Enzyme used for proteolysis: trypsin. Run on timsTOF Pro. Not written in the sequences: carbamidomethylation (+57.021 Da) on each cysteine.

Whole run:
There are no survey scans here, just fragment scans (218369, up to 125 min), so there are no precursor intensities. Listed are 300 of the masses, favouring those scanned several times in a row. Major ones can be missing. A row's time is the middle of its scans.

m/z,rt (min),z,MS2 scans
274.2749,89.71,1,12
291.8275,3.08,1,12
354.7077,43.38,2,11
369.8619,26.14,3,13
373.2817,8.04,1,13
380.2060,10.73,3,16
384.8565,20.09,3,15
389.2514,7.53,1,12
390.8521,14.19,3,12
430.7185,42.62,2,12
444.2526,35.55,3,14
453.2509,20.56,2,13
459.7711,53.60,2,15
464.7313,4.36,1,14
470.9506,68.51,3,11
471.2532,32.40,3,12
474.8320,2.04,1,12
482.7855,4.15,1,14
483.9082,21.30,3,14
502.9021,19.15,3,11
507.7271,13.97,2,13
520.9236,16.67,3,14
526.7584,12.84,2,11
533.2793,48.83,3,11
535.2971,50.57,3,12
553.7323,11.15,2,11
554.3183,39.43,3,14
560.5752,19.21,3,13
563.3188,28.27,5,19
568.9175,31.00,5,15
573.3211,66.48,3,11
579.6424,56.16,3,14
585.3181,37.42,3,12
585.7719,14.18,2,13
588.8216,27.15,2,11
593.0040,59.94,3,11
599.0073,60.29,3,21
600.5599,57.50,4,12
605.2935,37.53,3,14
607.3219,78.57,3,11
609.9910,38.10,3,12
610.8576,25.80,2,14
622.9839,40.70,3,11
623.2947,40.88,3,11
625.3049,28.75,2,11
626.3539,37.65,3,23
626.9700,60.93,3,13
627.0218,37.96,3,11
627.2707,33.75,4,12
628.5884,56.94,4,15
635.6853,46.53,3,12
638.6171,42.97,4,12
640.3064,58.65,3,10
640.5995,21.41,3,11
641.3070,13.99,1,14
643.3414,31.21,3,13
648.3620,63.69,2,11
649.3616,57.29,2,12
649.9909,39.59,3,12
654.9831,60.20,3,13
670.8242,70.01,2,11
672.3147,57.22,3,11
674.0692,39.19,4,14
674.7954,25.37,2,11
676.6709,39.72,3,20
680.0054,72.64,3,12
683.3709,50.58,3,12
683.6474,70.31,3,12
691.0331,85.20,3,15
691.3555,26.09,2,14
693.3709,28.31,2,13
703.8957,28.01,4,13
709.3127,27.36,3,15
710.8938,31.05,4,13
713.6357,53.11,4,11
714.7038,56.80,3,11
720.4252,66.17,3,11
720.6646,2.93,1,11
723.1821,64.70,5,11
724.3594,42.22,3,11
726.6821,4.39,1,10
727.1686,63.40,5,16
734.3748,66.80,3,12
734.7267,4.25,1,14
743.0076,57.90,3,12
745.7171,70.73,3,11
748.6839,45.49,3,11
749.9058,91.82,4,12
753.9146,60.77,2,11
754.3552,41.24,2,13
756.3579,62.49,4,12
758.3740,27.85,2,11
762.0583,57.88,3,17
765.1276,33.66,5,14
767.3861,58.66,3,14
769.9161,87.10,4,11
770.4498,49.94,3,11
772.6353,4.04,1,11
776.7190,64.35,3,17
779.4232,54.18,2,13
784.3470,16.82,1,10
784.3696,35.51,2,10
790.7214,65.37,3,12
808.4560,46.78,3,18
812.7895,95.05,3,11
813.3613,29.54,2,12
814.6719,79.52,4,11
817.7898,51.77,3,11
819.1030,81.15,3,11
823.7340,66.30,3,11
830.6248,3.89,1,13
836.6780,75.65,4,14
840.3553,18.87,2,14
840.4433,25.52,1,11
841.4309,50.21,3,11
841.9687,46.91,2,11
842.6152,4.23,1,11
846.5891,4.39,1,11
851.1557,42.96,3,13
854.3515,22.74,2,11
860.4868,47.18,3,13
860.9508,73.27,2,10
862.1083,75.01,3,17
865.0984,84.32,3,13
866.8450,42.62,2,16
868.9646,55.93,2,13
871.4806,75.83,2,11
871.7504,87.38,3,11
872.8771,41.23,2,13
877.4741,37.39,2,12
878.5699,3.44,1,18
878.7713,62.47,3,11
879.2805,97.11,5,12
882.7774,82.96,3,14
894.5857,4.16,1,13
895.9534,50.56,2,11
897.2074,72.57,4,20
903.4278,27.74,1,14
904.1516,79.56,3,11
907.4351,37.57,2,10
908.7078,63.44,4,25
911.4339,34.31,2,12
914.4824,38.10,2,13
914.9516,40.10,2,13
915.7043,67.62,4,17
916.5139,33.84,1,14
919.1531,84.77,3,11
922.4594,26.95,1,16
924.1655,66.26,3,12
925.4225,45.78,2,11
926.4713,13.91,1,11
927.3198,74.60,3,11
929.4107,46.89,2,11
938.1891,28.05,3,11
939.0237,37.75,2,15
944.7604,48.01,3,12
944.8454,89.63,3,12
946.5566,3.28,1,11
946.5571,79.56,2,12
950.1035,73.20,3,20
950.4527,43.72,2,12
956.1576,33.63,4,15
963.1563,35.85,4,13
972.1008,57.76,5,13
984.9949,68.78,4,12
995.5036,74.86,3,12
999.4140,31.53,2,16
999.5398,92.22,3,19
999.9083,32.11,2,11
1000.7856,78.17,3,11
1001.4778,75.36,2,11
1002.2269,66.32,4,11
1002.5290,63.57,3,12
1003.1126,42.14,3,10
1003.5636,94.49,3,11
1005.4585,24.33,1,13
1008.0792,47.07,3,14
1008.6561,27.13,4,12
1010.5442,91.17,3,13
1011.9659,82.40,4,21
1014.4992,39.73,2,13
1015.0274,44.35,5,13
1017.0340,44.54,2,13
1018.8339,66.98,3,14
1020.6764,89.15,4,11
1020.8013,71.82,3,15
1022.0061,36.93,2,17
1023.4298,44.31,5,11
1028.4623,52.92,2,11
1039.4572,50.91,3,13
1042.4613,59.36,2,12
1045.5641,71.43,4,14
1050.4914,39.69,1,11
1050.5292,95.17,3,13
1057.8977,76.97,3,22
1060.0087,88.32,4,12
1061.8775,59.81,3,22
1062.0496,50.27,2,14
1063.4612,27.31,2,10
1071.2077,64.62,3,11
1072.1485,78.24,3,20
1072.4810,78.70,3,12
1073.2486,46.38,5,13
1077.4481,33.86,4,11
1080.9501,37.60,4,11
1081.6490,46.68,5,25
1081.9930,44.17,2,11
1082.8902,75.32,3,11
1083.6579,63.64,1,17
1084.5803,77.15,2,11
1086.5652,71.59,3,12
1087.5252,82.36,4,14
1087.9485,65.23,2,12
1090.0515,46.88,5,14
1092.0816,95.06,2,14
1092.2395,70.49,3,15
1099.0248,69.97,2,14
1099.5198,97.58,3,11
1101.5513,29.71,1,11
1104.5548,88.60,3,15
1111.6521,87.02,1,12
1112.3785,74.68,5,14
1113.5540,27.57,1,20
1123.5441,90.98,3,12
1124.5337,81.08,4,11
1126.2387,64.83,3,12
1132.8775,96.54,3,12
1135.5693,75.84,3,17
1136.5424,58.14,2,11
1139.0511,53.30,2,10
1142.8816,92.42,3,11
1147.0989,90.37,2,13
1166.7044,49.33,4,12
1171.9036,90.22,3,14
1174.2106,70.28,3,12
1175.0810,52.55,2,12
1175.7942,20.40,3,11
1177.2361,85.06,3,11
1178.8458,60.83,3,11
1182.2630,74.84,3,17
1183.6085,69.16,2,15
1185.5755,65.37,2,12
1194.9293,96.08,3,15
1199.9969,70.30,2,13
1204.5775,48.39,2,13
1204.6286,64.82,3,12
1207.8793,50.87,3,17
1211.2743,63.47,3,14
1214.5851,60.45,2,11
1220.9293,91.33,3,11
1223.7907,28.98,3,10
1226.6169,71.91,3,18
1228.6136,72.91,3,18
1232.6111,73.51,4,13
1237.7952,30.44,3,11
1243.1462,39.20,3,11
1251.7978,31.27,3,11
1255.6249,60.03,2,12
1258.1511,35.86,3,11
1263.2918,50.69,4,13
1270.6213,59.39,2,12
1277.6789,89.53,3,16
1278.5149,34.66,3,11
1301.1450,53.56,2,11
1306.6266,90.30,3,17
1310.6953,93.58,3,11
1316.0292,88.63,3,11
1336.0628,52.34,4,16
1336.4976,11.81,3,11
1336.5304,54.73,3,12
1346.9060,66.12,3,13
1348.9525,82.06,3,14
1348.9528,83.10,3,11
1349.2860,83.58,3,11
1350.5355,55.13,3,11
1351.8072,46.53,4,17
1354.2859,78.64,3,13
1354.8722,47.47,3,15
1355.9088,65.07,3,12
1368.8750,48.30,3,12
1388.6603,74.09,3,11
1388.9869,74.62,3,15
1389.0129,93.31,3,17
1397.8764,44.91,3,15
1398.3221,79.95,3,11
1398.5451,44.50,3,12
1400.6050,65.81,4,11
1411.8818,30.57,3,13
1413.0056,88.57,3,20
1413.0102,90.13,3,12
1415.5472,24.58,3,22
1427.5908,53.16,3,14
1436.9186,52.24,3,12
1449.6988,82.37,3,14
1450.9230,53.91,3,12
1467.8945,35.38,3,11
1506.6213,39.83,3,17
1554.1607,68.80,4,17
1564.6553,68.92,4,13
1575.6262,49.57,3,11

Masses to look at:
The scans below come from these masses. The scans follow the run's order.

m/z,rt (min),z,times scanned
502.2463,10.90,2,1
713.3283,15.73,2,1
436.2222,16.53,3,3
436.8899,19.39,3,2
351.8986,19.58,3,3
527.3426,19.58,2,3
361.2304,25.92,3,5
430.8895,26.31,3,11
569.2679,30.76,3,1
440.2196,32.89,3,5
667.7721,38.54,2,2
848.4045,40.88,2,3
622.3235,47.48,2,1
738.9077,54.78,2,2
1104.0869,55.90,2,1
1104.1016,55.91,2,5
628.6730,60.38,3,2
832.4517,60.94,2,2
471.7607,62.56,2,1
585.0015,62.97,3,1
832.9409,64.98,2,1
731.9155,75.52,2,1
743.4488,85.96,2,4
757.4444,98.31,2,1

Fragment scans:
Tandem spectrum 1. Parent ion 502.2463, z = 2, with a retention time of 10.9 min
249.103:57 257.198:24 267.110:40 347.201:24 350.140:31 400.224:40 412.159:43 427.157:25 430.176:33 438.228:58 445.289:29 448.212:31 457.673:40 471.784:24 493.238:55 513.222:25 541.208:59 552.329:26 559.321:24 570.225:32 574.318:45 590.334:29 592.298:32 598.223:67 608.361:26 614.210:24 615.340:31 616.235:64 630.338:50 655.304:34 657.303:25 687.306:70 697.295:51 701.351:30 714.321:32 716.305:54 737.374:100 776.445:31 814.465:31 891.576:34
Peak identities:
b2-H2O: 249.103
b2: 267.110
b3-H2O: 412.159
b3: 430.176
precursor-H2O(2+): 493.238
y6: 574.318
b5-H2O: 598.223
b5: 616.235
b6-H2O: 697.295
y7: 737.374
Proposed sequence: EHYDAVAAK - 90%

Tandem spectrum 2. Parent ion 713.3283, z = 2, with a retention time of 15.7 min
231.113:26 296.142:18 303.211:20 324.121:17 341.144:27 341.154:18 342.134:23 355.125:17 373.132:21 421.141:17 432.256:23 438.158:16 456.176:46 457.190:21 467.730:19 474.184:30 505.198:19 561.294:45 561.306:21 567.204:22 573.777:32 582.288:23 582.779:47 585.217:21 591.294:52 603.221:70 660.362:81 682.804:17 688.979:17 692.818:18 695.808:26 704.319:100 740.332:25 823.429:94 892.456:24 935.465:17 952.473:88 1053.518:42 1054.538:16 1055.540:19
Peak identities:
y2: 303.211
b3-H2O: 355.125
b3: 373.132
y3: 432.256
b4-H2O: 456.176
y7-H2O(2+): 467.730
b4: 474.184
y4: 561.294
y9-H2O(2+): 582.288
y9-NH3(2+): 582.779
b5-H2O: 585.217
y9(2+): 591.294
b5: 603.221
y5: 660.362
precursor-H2O(2+): 704.319
y6: 823.429
y7-NH3: 935.465
y7: 952.473
y8: 1053.518
Proposed sequence: EDQTEYVEEKR - 99%

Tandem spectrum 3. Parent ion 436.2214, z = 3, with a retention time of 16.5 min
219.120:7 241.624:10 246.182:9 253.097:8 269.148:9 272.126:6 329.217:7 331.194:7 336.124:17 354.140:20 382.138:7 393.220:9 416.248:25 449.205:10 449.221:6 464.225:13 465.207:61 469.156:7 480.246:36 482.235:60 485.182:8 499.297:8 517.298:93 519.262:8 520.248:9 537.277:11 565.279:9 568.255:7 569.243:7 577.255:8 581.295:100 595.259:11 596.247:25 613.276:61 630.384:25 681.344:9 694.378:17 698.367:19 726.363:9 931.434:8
Peak identities:
y4(2+): 241.624
y4-H2O: 464.225
y4-NH3: 465.207
y4: 482.235
b5: 581.295
y5-H2O: 595.259
y5-NH3: 596.247
y5: 613.276
b6: 694.378
y6: 726.363
Proposed sequence: LQEPP[+15.9949]LMSYGR - 10%; or LQEP[+15.9949]PLMSYGR - 10%
Same sequence; the site is what is uncertain.

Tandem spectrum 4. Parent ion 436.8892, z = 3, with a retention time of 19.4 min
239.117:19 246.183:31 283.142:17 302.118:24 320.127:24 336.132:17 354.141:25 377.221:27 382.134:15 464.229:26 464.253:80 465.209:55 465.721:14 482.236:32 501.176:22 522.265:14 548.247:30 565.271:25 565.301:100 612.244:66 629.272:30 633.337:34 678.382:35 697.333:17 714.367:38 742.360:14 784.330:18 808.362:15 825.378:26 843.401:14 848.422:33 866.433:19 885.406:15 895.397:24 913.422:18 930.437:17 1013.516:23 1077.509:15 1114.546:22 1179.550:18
Peak identities: nothing assigned
Proposed sequence: none found

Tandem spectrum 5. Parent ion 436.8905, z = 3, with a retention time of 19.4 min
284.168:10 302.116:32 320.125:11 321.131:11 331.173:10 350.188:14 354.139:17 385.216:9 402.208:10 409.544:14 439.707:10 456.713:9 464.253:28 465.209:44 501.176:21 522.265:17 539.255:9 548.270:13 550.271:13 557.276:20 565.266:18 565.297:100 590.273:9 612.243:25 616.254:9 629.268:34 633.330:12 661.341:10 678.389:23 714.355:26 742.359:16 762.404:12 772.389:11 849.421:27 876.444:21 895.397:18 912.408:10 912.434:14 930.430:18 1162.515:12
Peak identities: nothing assigned
Proposed sequence: no peptide assigned

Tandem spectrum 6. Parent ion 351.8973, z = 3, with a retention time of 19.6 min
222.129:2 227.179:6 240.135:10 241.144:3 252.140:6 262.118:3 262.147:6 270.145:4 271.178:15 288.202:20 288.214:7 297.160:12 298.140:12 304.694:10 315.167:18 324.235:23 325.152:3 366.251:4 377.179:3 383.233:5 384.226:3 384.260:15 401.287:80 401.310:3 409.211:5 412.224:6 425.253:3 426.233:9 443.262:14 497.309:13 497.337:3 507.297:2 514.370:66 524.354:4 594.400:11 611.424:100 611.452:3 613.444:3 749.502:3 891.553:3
Peak identities:
b5-NH3(2+): 262.147
y2-NH3: 271.178
y2: 288.202
b3-NH3: 298.140
b3: 315.167
y3-NH3: 384.260
y3: 401.287
b4-H2O: 425.253
b4-NH3: 426.233
b4: 443.262
y4: 514.370
y5-NH3: 594.400
y5: 611.424
Proposed sequence: NSLKPIILR - 99%

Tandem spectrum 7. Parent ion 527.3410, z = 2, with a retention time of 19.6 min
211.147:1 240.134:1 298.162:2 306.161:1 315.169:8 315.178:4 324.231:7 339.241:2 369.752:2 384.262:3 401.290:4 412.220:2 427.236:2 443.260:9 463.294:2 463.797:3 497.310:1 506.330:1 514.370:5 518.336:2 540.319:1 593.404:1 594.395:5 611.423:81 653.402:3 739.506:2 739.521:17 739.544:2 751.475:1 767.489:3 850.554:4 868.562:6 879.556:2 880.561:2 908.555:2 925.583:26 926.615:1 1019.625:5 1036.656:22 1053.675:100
Same neutral mass as scan 6, at another charge and at about the same time. Shared peaks include scan 6's b3, b4, y3, y4 and y5.
Peak identities:
b3: 315.169
internal-PII: 324.231
internal-LKP: 339.241
y3-NH3: 384.262
y3: 401.290
b4: 443.260
y4: 514.370
precursor-H2O(2+): 518.336
b5: 540.319
y5-NH3: 594.395
y5: 611.423
b6: 653.402
y6: 739.521
b8: 879.556
precursor: 1053.675
Proposed sequence: NSLKPIILR - 99%

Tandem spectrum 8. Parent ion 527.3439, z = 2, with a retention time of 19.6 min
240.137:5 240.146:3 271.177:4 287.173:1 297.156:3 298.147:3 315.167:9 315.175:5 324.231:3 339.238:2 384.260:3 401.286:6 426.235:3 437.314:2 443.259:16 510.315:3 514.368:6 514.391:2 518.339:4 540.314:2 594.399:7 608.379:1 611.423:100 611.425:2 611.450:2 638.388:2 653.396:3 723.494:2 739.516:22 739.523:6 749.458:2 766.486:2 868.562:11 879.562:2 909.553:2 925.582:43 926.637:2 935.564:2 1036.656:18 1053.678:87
The same neutral mass as scan 6, in a different charge state and at about the same time. The peaks in common include scan 6's b3, b4, y3, y4 and y5.
Peak identities:
y2-NH3: 271.177
a3: 287.173
b3-H2O: 297.156
b3: 315.167
internal-LKP: 339.238
y3-NH3: 384.260
y3: 401.286
b4-NH3: 426.235
internal-PIIL: 437.314
b4: 443.259
y4: 514.368
precursor-H2O(2+): 518.339
b5: 540.314
y5-NH3: 594.399
y5: 611.425
b6: 653.396
y6: 739.516
b7-NH3: 749.458
b7: 766.486
b8: 879.562
precursor: 1053.678
Proposed sequence: NSLKPIILR - 99%

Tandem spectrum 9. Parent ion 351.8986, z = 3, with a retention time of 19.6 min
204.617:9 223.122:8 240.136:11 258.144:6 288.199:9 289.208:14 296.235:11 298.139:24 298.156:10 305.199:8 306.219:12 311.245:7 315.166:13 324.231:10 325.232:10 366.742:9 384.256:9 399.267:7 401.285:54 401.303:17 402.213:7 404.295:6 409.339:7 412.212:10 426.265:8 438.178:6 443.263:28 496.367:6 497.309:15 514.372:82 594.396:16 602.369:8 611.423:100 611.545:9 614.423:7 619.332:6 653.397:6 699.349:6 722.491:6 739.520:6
The same neutral mass as scan 8, in a different charge state and at about the same time. The peaks in common include scan 8's b3, b4, b6, y3, y4, y5 and y6.
Peak identities:
y2: 288.199
b3-NH3: 298.139
y5(2+): 306.219
b3: 315.166
y3-NH3: 384.256
y3: 401.285
b4: 443.263
y4: 514.372
y5-NH3: 594.396
y5: 611.423
b6: 653.397
y6-NH3: 722.491
y6: 739.520
Proposed sequence: NSLKPIILR - 95%

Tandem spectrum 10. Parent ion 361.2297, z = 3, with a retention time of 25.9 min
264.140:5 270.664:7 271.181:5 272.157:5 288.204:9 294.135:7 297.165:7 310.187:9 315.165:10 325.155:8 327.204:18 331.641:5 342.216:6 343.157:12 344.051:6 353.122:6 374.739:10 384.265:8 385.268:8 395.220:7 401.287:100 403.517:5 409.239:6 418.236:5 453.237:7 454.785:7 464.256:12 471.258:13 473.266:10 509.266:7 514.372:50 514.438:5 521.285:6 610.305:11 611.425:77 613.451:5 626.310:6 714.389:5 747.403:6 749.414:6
Relative to scan 9, this peptide measures about 27.99 Da heavier. Shared peaks include scan 9's y2, y3, y4 and y5. Moved by the same mass: that scan's b4 to 471.258.
Peak identities:
y2: 288.204
a3: 315.165
b3-H2O: 325.155
y3-NH3: 384.265
y3: 401.287
b4: 471.258
y4: 514.372
y5: 611.425
Proposed sequence: [+27.9949]-NSLKPIILR - 60%; or NSLK[+27.9949]PIILR - 20%; or NS[+27.9949]LKPIILR - 5%
Same sequence; the site is what is uncertain.

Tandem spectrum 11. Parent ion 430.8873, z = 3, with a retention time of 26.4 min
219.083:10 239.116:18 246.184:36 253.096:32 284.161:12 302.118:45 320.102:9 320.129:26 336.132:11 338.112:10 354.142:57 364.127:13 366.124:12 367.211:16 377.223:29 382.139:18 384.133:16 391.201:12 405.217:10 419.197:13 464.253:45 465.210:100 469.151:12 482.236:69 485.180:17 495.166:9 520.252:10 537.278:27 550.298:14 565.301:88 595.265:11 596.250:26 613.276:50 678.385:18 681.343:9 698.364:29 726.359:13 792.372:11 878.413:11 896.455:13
Peak identities:
y4-NH3: 465.210
y4: 482.236
b5: 565.301
y5-H2O: 595.265
y5-NH3: 596.250
y5: 613.276
b6: 678.385
y6: 726.359
b8: 896.455
Proposed sequence: LQEPPLMSYGR - 65%

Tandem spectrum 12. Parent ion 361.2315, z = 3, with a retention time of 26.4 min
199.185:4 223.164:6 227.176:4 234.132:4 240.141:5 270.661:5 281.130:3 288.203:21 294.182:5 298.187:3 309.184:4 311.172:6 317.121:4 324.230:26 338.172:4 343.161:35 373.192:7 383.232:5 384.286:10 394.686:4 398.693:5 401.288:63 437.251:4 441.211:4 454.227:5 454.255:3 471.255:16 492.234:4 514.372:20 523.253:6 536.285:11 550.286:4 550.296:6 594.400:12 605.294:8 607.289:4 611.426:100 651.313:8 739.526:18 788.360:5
Compared with scan 9, this peptide measures about 28.00 Da heavier. Recurring here: that scan's y2, y3, y4, y5 and y6. Shifted by that mass: that scan's b3 to 343.161, b4 to 471.255.
Peak identities:
internal-II: 227.176
y2: 288.203
internal-PII: 324.230
b3: 343.161
y3: 401.288
b4-NH3: 454.227
b4: 471.255
y4: 514.372
b5-H2O: 550.296
y5-NH3: 594.400
y5: 611.426
y6: 739.526
Proposed sequence: [+27.9949]-NSLKPIILR - 85%

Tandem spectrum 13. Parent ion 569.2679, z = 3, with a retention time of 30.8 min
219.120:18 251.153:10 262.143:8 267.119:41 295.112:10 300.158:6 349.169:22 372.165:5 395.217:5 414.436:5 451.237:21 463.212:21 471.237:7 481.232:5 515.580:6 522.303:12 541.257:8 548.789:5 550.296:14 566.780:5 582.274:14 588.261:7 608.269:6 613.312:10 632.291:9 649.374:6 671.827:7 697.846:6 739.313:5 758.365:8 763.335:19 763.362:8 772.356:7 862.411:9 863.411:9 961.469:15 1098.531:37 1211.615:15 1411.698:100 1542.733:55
Peak identities:
y2: 262.143
a2: 267.119
b2: 295.112
y3: 349.169
y4: 463.212
y12(3+): 471.237
y8(2+): 481.232
y9-NH3(2+): 541.257
b5: 608.269
y12-NH3(2+): 697.846
y6: 763.335
y13-NH3(2+): 763.362
y7: 862.411
y7 13C: 863.411
y8: 961.469
y9: 1098.531
y10: 1211.615
y12: 1411.698
y13: 1542.733
Proposed sequence: YMAELHVVHYNSDK - 99%

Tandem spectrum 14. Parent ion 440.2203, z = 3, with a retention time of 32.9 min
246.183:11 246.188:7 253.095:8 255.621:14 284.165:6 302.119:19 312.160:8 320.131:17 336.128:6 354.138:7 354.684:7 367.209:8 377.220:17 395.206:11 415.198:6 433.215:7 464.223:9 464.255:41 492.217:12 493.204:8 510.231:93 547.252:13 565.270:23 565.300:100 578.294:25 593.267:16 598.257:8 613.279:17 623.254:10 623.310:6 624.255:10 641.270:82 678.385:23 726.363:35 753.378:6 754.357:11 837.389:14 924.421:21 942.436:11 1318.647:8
Peak identities:
y4(2+): 255.621
y3: 395.206
y4-H2O: 492.217
y4-NH3: 493.204
y4: 510.231
b5: 565.300
y5: 641.270
b6: 678.385
y6: 754.357
precursor: 1318.647
Proposed sequence: LQEPPLMS[+27.9949]YGR - 40%

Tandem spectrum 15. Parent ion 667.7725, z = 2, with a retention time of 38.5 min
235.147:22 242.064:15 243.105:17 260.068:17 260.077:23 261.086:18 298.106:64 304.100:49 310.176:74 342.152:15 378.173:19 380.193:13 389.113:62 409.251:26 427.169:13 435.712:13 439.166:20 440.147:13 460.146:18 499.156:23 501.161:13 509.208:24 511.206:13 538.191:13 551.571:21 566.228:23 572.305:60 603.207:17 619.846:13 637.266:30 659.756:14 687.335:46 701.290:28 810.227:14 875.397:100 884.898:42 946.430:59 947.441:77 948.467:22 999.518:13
Peak identities:
b2: 260.068
b3: 389.113
b4: 460.146
b5-H2O: 499.156
y7: 875.397
y8: 946.430
Proposed sequence: [+27.9949]-ACEAGM[+15.9949]DYVFK - 40%

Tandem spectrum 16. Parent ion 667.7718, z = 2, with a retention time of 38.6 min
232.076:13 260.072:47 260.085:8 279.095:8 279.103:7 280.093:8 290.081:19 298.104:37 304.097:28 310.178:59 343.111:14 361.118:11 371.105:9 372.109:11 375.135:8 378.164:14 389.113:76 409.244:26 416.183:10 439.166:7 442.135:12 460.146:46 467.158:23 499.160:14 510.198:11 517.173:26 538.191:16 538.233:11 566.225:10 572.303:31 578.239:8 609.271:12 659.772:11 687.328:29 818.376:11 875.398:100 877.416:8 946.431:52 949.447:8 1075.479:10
Peak identities:
a2: 232.076
b2: 260.072
internal-CE: 290.081
a3: 361.118
b3-H2O: 371.105
internal-DYV: 378.164
b3: 389.113
b4-H2O: 442.135
b4: 460.146
b5-H2O: 499.160
b5: 517.173
y9(2+): 538.233
y6: 818.376
y7: 875.398
y8: 946.431
y9: 1075.479
Proposed sequence: [+27.9949]-ACEAGM[+15.9949]DYVFK - 40%

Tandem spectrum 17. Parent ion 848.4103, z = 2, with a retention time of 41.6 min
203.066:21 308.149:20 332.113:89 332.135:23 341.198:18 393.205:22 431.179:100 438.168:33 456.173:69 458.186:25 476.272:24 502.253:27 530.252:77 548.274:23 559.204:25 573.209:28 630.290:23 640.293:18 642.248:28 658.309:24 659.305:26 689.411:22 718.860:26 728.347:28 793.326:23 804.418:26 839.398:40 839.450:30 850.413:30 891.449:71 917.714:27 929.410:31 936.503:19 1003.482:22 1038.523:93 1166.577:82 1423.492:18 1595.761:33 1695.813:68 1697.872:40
Peak identities:
b4: 431.179
a5: 502.253
b5: 530.252
b6-H2O: 640.293
b6: 658.309
y7: 804.418
precursor-H2O(2+): 839.398
y8: 891.449
y9: 1038.523
y10: 1166.577
precursor: 1695.813
Proposed sequence: [+27.9949]-VSESVQFSDVNSITR - 35%

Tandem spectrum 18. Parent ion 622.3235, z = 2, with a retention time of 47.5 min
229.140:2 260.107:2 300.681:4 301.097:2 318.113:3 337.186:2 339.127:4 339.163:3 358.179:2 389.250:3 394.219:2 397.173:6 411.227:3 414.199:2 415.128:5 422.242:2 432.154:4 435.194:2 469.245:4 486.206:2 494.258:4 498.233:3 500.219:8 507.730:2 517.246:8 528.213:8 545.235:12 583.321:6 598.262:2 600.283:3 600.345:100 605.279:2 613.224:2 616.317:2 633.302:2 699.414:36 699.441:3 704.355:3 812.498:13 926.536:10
Peak identities: nothing assigned
Proposed sequence: no reliable match

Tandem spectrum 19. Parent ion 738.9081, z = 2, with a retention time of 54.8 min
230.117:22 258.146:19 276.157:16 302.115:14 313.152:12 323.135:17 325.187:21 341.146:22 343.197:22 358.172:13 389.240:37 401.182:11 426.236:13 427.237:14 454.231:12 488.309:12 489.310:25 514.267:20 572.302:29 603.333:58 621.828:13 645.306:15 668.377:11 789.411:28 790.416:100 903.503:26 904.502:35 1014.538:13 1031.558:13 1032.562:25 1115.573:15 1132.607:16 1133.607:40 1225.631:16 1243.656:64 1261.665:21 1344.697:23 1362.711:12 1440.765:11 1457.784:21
Peak identities:
y2-H2O: 258.146
y2: 276.157
b3-H2O: 325.187
b3: 343.197
y3: 389.240
b4-H2O: 426.236
y8: 1032.562
y9: 1133.607
y10-H2O: 1243.656
y10: 1261.665
y11-H2O: 1344.697
y11: 1362.711
Proposed sequence: LTQTKIWDTIEK isolated at M+1 - 99%

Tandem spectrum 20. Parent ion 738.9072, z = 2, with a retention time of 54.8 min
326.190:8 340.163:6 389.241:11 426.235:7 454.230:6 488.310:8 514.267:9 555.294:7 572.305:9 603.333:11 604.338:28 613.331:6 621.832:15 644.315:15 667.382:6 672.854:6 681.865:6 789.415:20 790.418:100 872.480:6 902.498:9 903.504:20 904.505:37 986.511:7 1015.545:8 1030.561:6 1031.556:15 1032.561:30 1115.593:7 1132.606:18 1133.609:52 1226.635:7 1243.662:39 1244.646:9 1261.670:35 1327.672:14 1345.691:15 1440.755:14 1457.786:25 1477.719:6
Peak identities:
y3: 389.241
b4-H2O: 426.235
y11-H2O(2+): 672.854
y11(2+): 681.865
b8: 986.511
y8-NH3: 1015.545
y8: 1032.561
y9-H2O: 1115.593
y9: 1133.609
y10-H2O: 1243.662
y10-NH3: 1244.646
y10: 1261.670
y11-NH3: 1345.691
Proposed sequence: LTQTKIWDTIEK isolated at M+1 - 99%

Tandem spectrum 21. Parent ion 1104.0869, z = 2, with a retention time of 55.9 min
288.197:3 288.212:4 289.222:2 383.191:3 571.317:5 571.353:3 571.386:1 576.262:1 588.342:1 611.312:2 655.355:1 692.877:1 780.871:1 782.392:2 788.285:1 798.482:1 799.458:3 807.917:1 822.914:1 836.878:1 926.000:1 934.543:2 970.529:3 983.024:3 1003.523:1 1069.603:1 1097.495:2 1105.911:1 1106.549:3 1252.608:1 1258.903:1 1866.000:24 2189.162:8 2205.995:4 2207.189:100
Peak identities: nothing assigned
Proposed sequence: none found

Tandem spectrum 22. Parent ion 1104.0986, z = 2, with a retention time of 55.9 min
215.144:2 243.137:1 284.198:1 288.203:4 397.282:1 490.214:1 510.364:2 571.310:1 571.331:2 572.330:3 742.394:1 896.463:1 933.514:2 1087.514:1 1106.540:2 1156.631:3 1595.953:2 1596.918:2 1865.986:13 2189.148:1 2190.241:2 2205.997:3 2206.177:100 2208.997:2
Peak identities:
b2: 243.137
y2: 288.203
y5: 571.310
y18(2+): 933.514
y11: 1156.631
y15: 1596.918
y18: 1865.986
Proposed sequence: EIVPGDIVEVSVGDKVPADIR - 90%

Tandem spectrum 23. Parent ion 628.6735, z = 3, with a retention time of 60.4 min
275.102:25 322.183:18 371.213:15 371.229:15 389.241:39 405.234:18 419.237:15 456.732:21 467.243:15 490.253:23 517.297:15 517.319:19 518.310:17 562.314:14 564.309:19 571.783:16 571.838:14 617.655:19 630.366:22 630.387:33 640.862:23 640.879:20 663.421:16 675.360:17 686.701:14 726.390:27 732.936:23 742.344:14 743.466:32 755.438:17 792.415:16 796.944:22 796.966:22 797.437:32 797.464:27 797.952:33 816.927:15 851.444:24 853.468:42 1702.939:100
Peak identities:
b2-NH3: 275.102
y3-H2O: 371.229
y3: 389.241
b8(2+): 456.732
y4: 517.297
y10(2+): 571.838
y5: 630.387
b12-H2O(2+): 675.360
b6: 742.344
y6: 743.466
y14(2+): 796.944
y15-H2O: 1702.939
Proposed sequence: YQEALHLGTQLLQELK - 90%

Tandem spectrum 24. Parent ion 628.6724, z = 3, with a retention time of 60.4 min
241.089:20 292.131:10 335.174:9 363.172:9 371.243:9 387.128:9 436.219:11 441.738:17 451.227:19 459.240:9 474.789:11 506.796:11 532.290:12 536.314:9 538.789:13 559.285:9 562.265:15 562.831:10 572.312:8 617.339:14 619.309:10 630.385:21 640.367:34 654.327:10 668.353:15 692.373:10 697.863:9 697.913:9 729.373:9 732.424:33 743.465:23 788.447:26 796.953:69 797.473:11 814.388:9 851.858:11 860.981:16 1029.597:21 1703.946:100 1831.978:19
The same precursor as scan 23 and at about the same time. Recurring here: that scan's y5, y6 and y14(2+).
Peak identities:
b2: 292.131
b6-NH3(2+): 363.172
internal-EALH: 451.227
y9-NH3(2+): 506.796
y10-H2O(2+): 562.831
b11-NH3(2+): 619.309
y5: 630.385
y11(2+): 640.367
y13(2+): 732.424
y6: 743.465
y14-NH3(2+): 788.447
y14(2+): 796.953
y15(2+): 860.981
y9: 1029.597
y15-NH3: 1703.946
Proposed sequence: YQEALHLGTQLLQELK - 90%

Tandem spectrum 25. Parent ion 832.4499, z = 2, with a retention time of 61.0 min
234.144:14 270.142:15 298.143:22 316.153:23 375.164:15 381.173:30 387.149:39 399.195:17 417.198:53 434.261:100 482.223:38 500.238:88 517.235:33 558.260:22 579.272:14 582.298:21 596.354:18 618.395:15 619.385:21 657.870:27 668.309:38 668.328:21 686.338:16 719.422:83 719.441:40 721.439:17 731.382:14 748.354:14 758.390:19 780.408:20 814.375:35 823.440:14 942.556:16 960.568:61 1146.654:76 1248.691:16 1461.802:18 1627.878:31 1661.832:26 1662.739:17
Peak identities:
y2: 234.144
b3-H2O: 298.143
b3: 316.153
b4-H2O: 399.195
b4: 417.198
y4: 434.261
b5-H2O: 500.238
y7: 719.422
b7-H2O: 814.375
precursor-H2O(2+): 823.440
y9-H2O: 942.556
y9: 960.568
y10: 1146.654
y13: 1461.802
Proposed sequence: DSITTWQITAISLSK - 99%

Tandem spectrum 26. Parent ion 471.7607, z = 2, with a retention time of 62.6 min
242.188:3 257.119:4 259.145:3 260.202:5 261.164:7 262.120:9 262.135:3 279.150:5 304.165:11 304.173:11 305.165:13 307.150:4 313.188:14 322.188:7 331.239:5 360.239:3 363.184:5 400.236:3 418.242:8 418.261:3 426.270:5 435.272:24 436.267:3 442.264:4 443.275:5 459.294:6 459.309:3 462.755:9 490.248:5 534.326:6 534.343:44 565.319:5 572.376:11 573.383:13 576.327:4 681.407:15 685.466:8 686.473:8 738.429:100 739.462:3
Peak identities:
b3: 262.120
internal-GFV: 304.165
y2-NH3: 305.165
y2: 322.188
y3-NH3: 418.242
y3: 435.272
precursor-H2O(2+): 462.755
b5-H2O: 490.248
y4: 534.343
y5: 681.407
y6: 738.429
Proposed sequence: GFGFVLFR - 99%

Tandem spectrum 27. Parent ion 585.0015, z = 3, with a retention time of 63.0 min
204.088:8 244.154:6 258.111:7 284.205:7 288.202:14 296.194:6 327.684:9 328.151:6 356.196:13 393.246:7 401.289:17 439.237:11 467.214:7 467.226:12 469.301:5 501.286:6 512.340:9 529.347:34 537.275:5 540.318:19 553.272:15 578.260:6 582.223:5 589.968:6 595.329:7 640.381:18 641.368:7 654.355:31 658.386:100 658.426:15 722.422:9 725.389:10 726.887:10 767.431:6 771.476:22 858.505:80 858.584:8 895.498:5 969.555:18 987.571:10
Peak identities:
internal-EQ: 258.111
y2: 288.202
y3: 401.289
y4: 529.347
b5: 540.318
y5-H2O: 640.381
y5-NH3: 641.368
b7: 654.355
y5: 658.386
y13-NH3(2+): 726.887
b8: 767.431
y6: 771.476
y7: 858.505
b9: 895.498
y8-NH3: 969.555
Proposed sequence: AIVQQGGLQSIEQLIR - 99%

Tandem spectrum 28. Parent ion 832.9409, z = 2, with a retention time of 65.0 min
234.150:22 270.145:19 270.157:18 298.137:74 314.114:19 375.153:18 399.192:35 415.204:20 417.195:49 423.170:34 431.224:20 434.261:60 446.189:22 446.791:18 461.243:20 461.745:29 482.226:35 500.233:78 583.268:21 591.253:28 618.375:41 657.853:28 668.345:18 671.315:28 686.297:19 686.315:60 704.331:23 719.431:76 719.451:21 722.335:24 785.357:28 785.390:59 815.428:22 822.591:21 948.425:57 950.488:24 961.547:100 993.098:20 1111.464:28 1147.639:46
Relative to scan 25, the neutral mass is about 0.98 Da heavier. The peaks in common include scan 25's b4, y4 and y7. Shifted by that mass: that scan's y9 to 961.547, y10 to 1147.639.
Peak identities:
b3-H2O: 298.137
b4-H2O: 399.192
b4: 417.195
y4: 434.261
b5-H2O: 500.233
y6: 618.375
b6-H2O: 686.315
b6: 704.331
y7: 719.431
y9: 961.547
y10: 1147.639
Proposed sequence: DSITTWQ[+0.9840]ITAISLSK - 90%

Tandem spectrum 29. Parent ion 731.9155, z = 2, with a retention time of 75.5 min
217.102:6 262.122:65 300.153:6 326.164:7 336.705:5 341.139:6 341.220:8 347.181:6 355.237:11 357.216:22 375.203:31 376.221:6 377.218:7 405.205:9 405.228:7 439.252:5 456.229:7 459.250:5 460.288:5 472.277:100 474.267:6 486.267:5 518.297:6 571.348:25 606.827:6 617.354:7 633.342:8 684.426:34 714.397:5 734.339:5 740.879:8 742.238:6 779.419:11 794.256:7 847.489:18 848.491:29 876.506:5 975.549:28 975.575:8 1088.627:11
Peak identities:
b2: 262.122
internal-NLL: 341.220
y3-H2O: 357.216
b3: 375.203
internal-YIV: 376.221
internal-IVPE: 439.252
y4: 472.277
internal-LLQY: 518.297
y5: 571.348
y6: 684.426
b6: 779.419
y7: 847.489
y8: 975.549
b9: 1088.627
Proposed sequence: FNLLQYIVPEVK - 99%

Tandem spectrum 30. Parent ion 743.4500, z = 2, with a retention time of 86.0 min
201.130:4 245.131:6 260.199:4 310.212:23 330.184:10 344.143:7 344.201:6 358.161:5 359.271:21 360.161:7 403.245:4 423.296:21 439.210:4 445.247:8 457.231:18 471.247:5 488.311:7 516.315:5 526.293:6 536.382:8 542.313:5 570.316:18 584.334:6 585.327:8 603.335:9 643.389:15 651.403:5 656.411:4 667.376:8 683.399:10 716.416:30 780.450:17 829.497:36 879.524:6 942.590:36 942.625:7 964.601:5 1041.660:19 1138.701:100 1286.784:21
Peak identities:
internal-FP: 245.131
y2: 260.199
internal-PVI: 310.212
b3-H2O: 330.184
internal-DEV: 344.143
internal-IDE: 358.161
y3: 359.271
internal-PVIL: 423.296
b4: 445.247
internal-IDEV: 457.231
internal-LIDE: 471.247
y4: 488.311
b5-H2O: 526.293
internal-PVILI: 536.382
y5-H2O: 585.327
y5: 603.335
y11(2+): 643.389
y6: 716.416
y7: 829.497
y8: 942.590
y9: 1041.660
y10: 1138.701
Proposed sequence: LSFPVILIDEVLK - 99%

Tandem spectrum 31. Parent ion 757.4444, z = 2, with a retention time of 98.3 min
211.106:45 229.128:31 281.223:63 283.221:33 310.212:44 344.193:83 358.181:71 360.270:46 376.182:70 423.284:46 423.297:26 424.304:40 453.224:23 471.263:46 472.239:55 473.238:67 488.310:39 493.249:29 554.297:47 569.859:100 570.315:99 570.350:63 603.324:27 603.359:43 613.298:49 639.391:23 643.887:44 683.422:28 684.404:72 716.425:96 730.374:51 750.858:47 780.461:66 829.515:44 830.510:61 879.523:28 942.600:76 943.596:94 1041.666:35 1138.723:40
Relative to scan 30, the neutral mass is about 27.99 Da heavier. Shared peaks include scan 30's y4, y5, y6, y7, y8, y9 and y10. Moved by the same mass: that scan's b4 to 473.238.
Peak identities:
b2-H2O: 211.106
internal-PVI: 310.212
b3-H2O: 358.181
b3: 376.182
internal-PVIL: 423.297
b4: 473.238
y4: 488.310
b5-H2O: 554.297
y10(2+): 569.859
y5: 603.324
y6: 716.425
b7-H2O: 780.461
y7: 829.515
y8: 942.600
y9: 1041.666
y10: 1138.723
Proposed sequence: [+27.9949]-LSFPVILIDEVLK - 85%

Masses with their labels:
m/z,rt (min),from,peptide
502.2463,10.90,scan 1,EHYDAVAAK
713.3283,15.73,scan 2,EDQTEYVEEKR
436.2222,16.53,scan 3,LQEPP[+15.9949]LMSYGR (only a guess)
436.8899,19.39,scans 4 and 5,unassigned
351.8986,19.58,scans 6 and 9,NSLKPIILR
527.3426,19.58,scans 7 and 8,NSLKPIILR
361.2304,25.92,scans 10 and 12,[+27.9949]-NSLKPIILR
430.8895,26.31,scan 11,LQEPPLMSYGR (uncertain)
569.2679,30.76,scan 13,YMAELHVVHYNSDK
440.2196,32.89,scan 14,LQEPPLMS[+27.9949]YGR (only a guess)
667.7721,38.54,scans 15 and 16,[+27.9949]-ACEAGM[+15.9949]DYVFK (only a guess)
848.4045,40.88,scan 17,[+27.9949]-VSESVQFSDVNSITR (only a guess)
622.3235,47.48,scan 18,unassigned
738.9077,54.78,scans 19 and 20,LTQTKIWDTIEK isolated at M+1
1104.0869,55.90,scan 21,unassigned
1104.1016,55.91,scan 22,EIVPGDIVEVSVGDKVPADIR
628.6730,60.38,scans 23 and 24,YQEALHLGTQLLQELK
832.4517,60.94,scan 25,DSITTWQITAISLSK
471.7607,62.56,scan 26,GFGFVLFR
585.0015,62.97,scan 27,AIVQQGGLQSIEQLIR
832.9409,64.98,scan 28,DSITTWQ[+0.9840]ITAISLSK
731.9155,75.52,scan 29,FNLLQYIVPEVK
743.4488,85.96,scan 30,LSFPVILIDEVLK
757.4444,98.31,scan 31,[+27.9949]-LSFPVILIDEVLK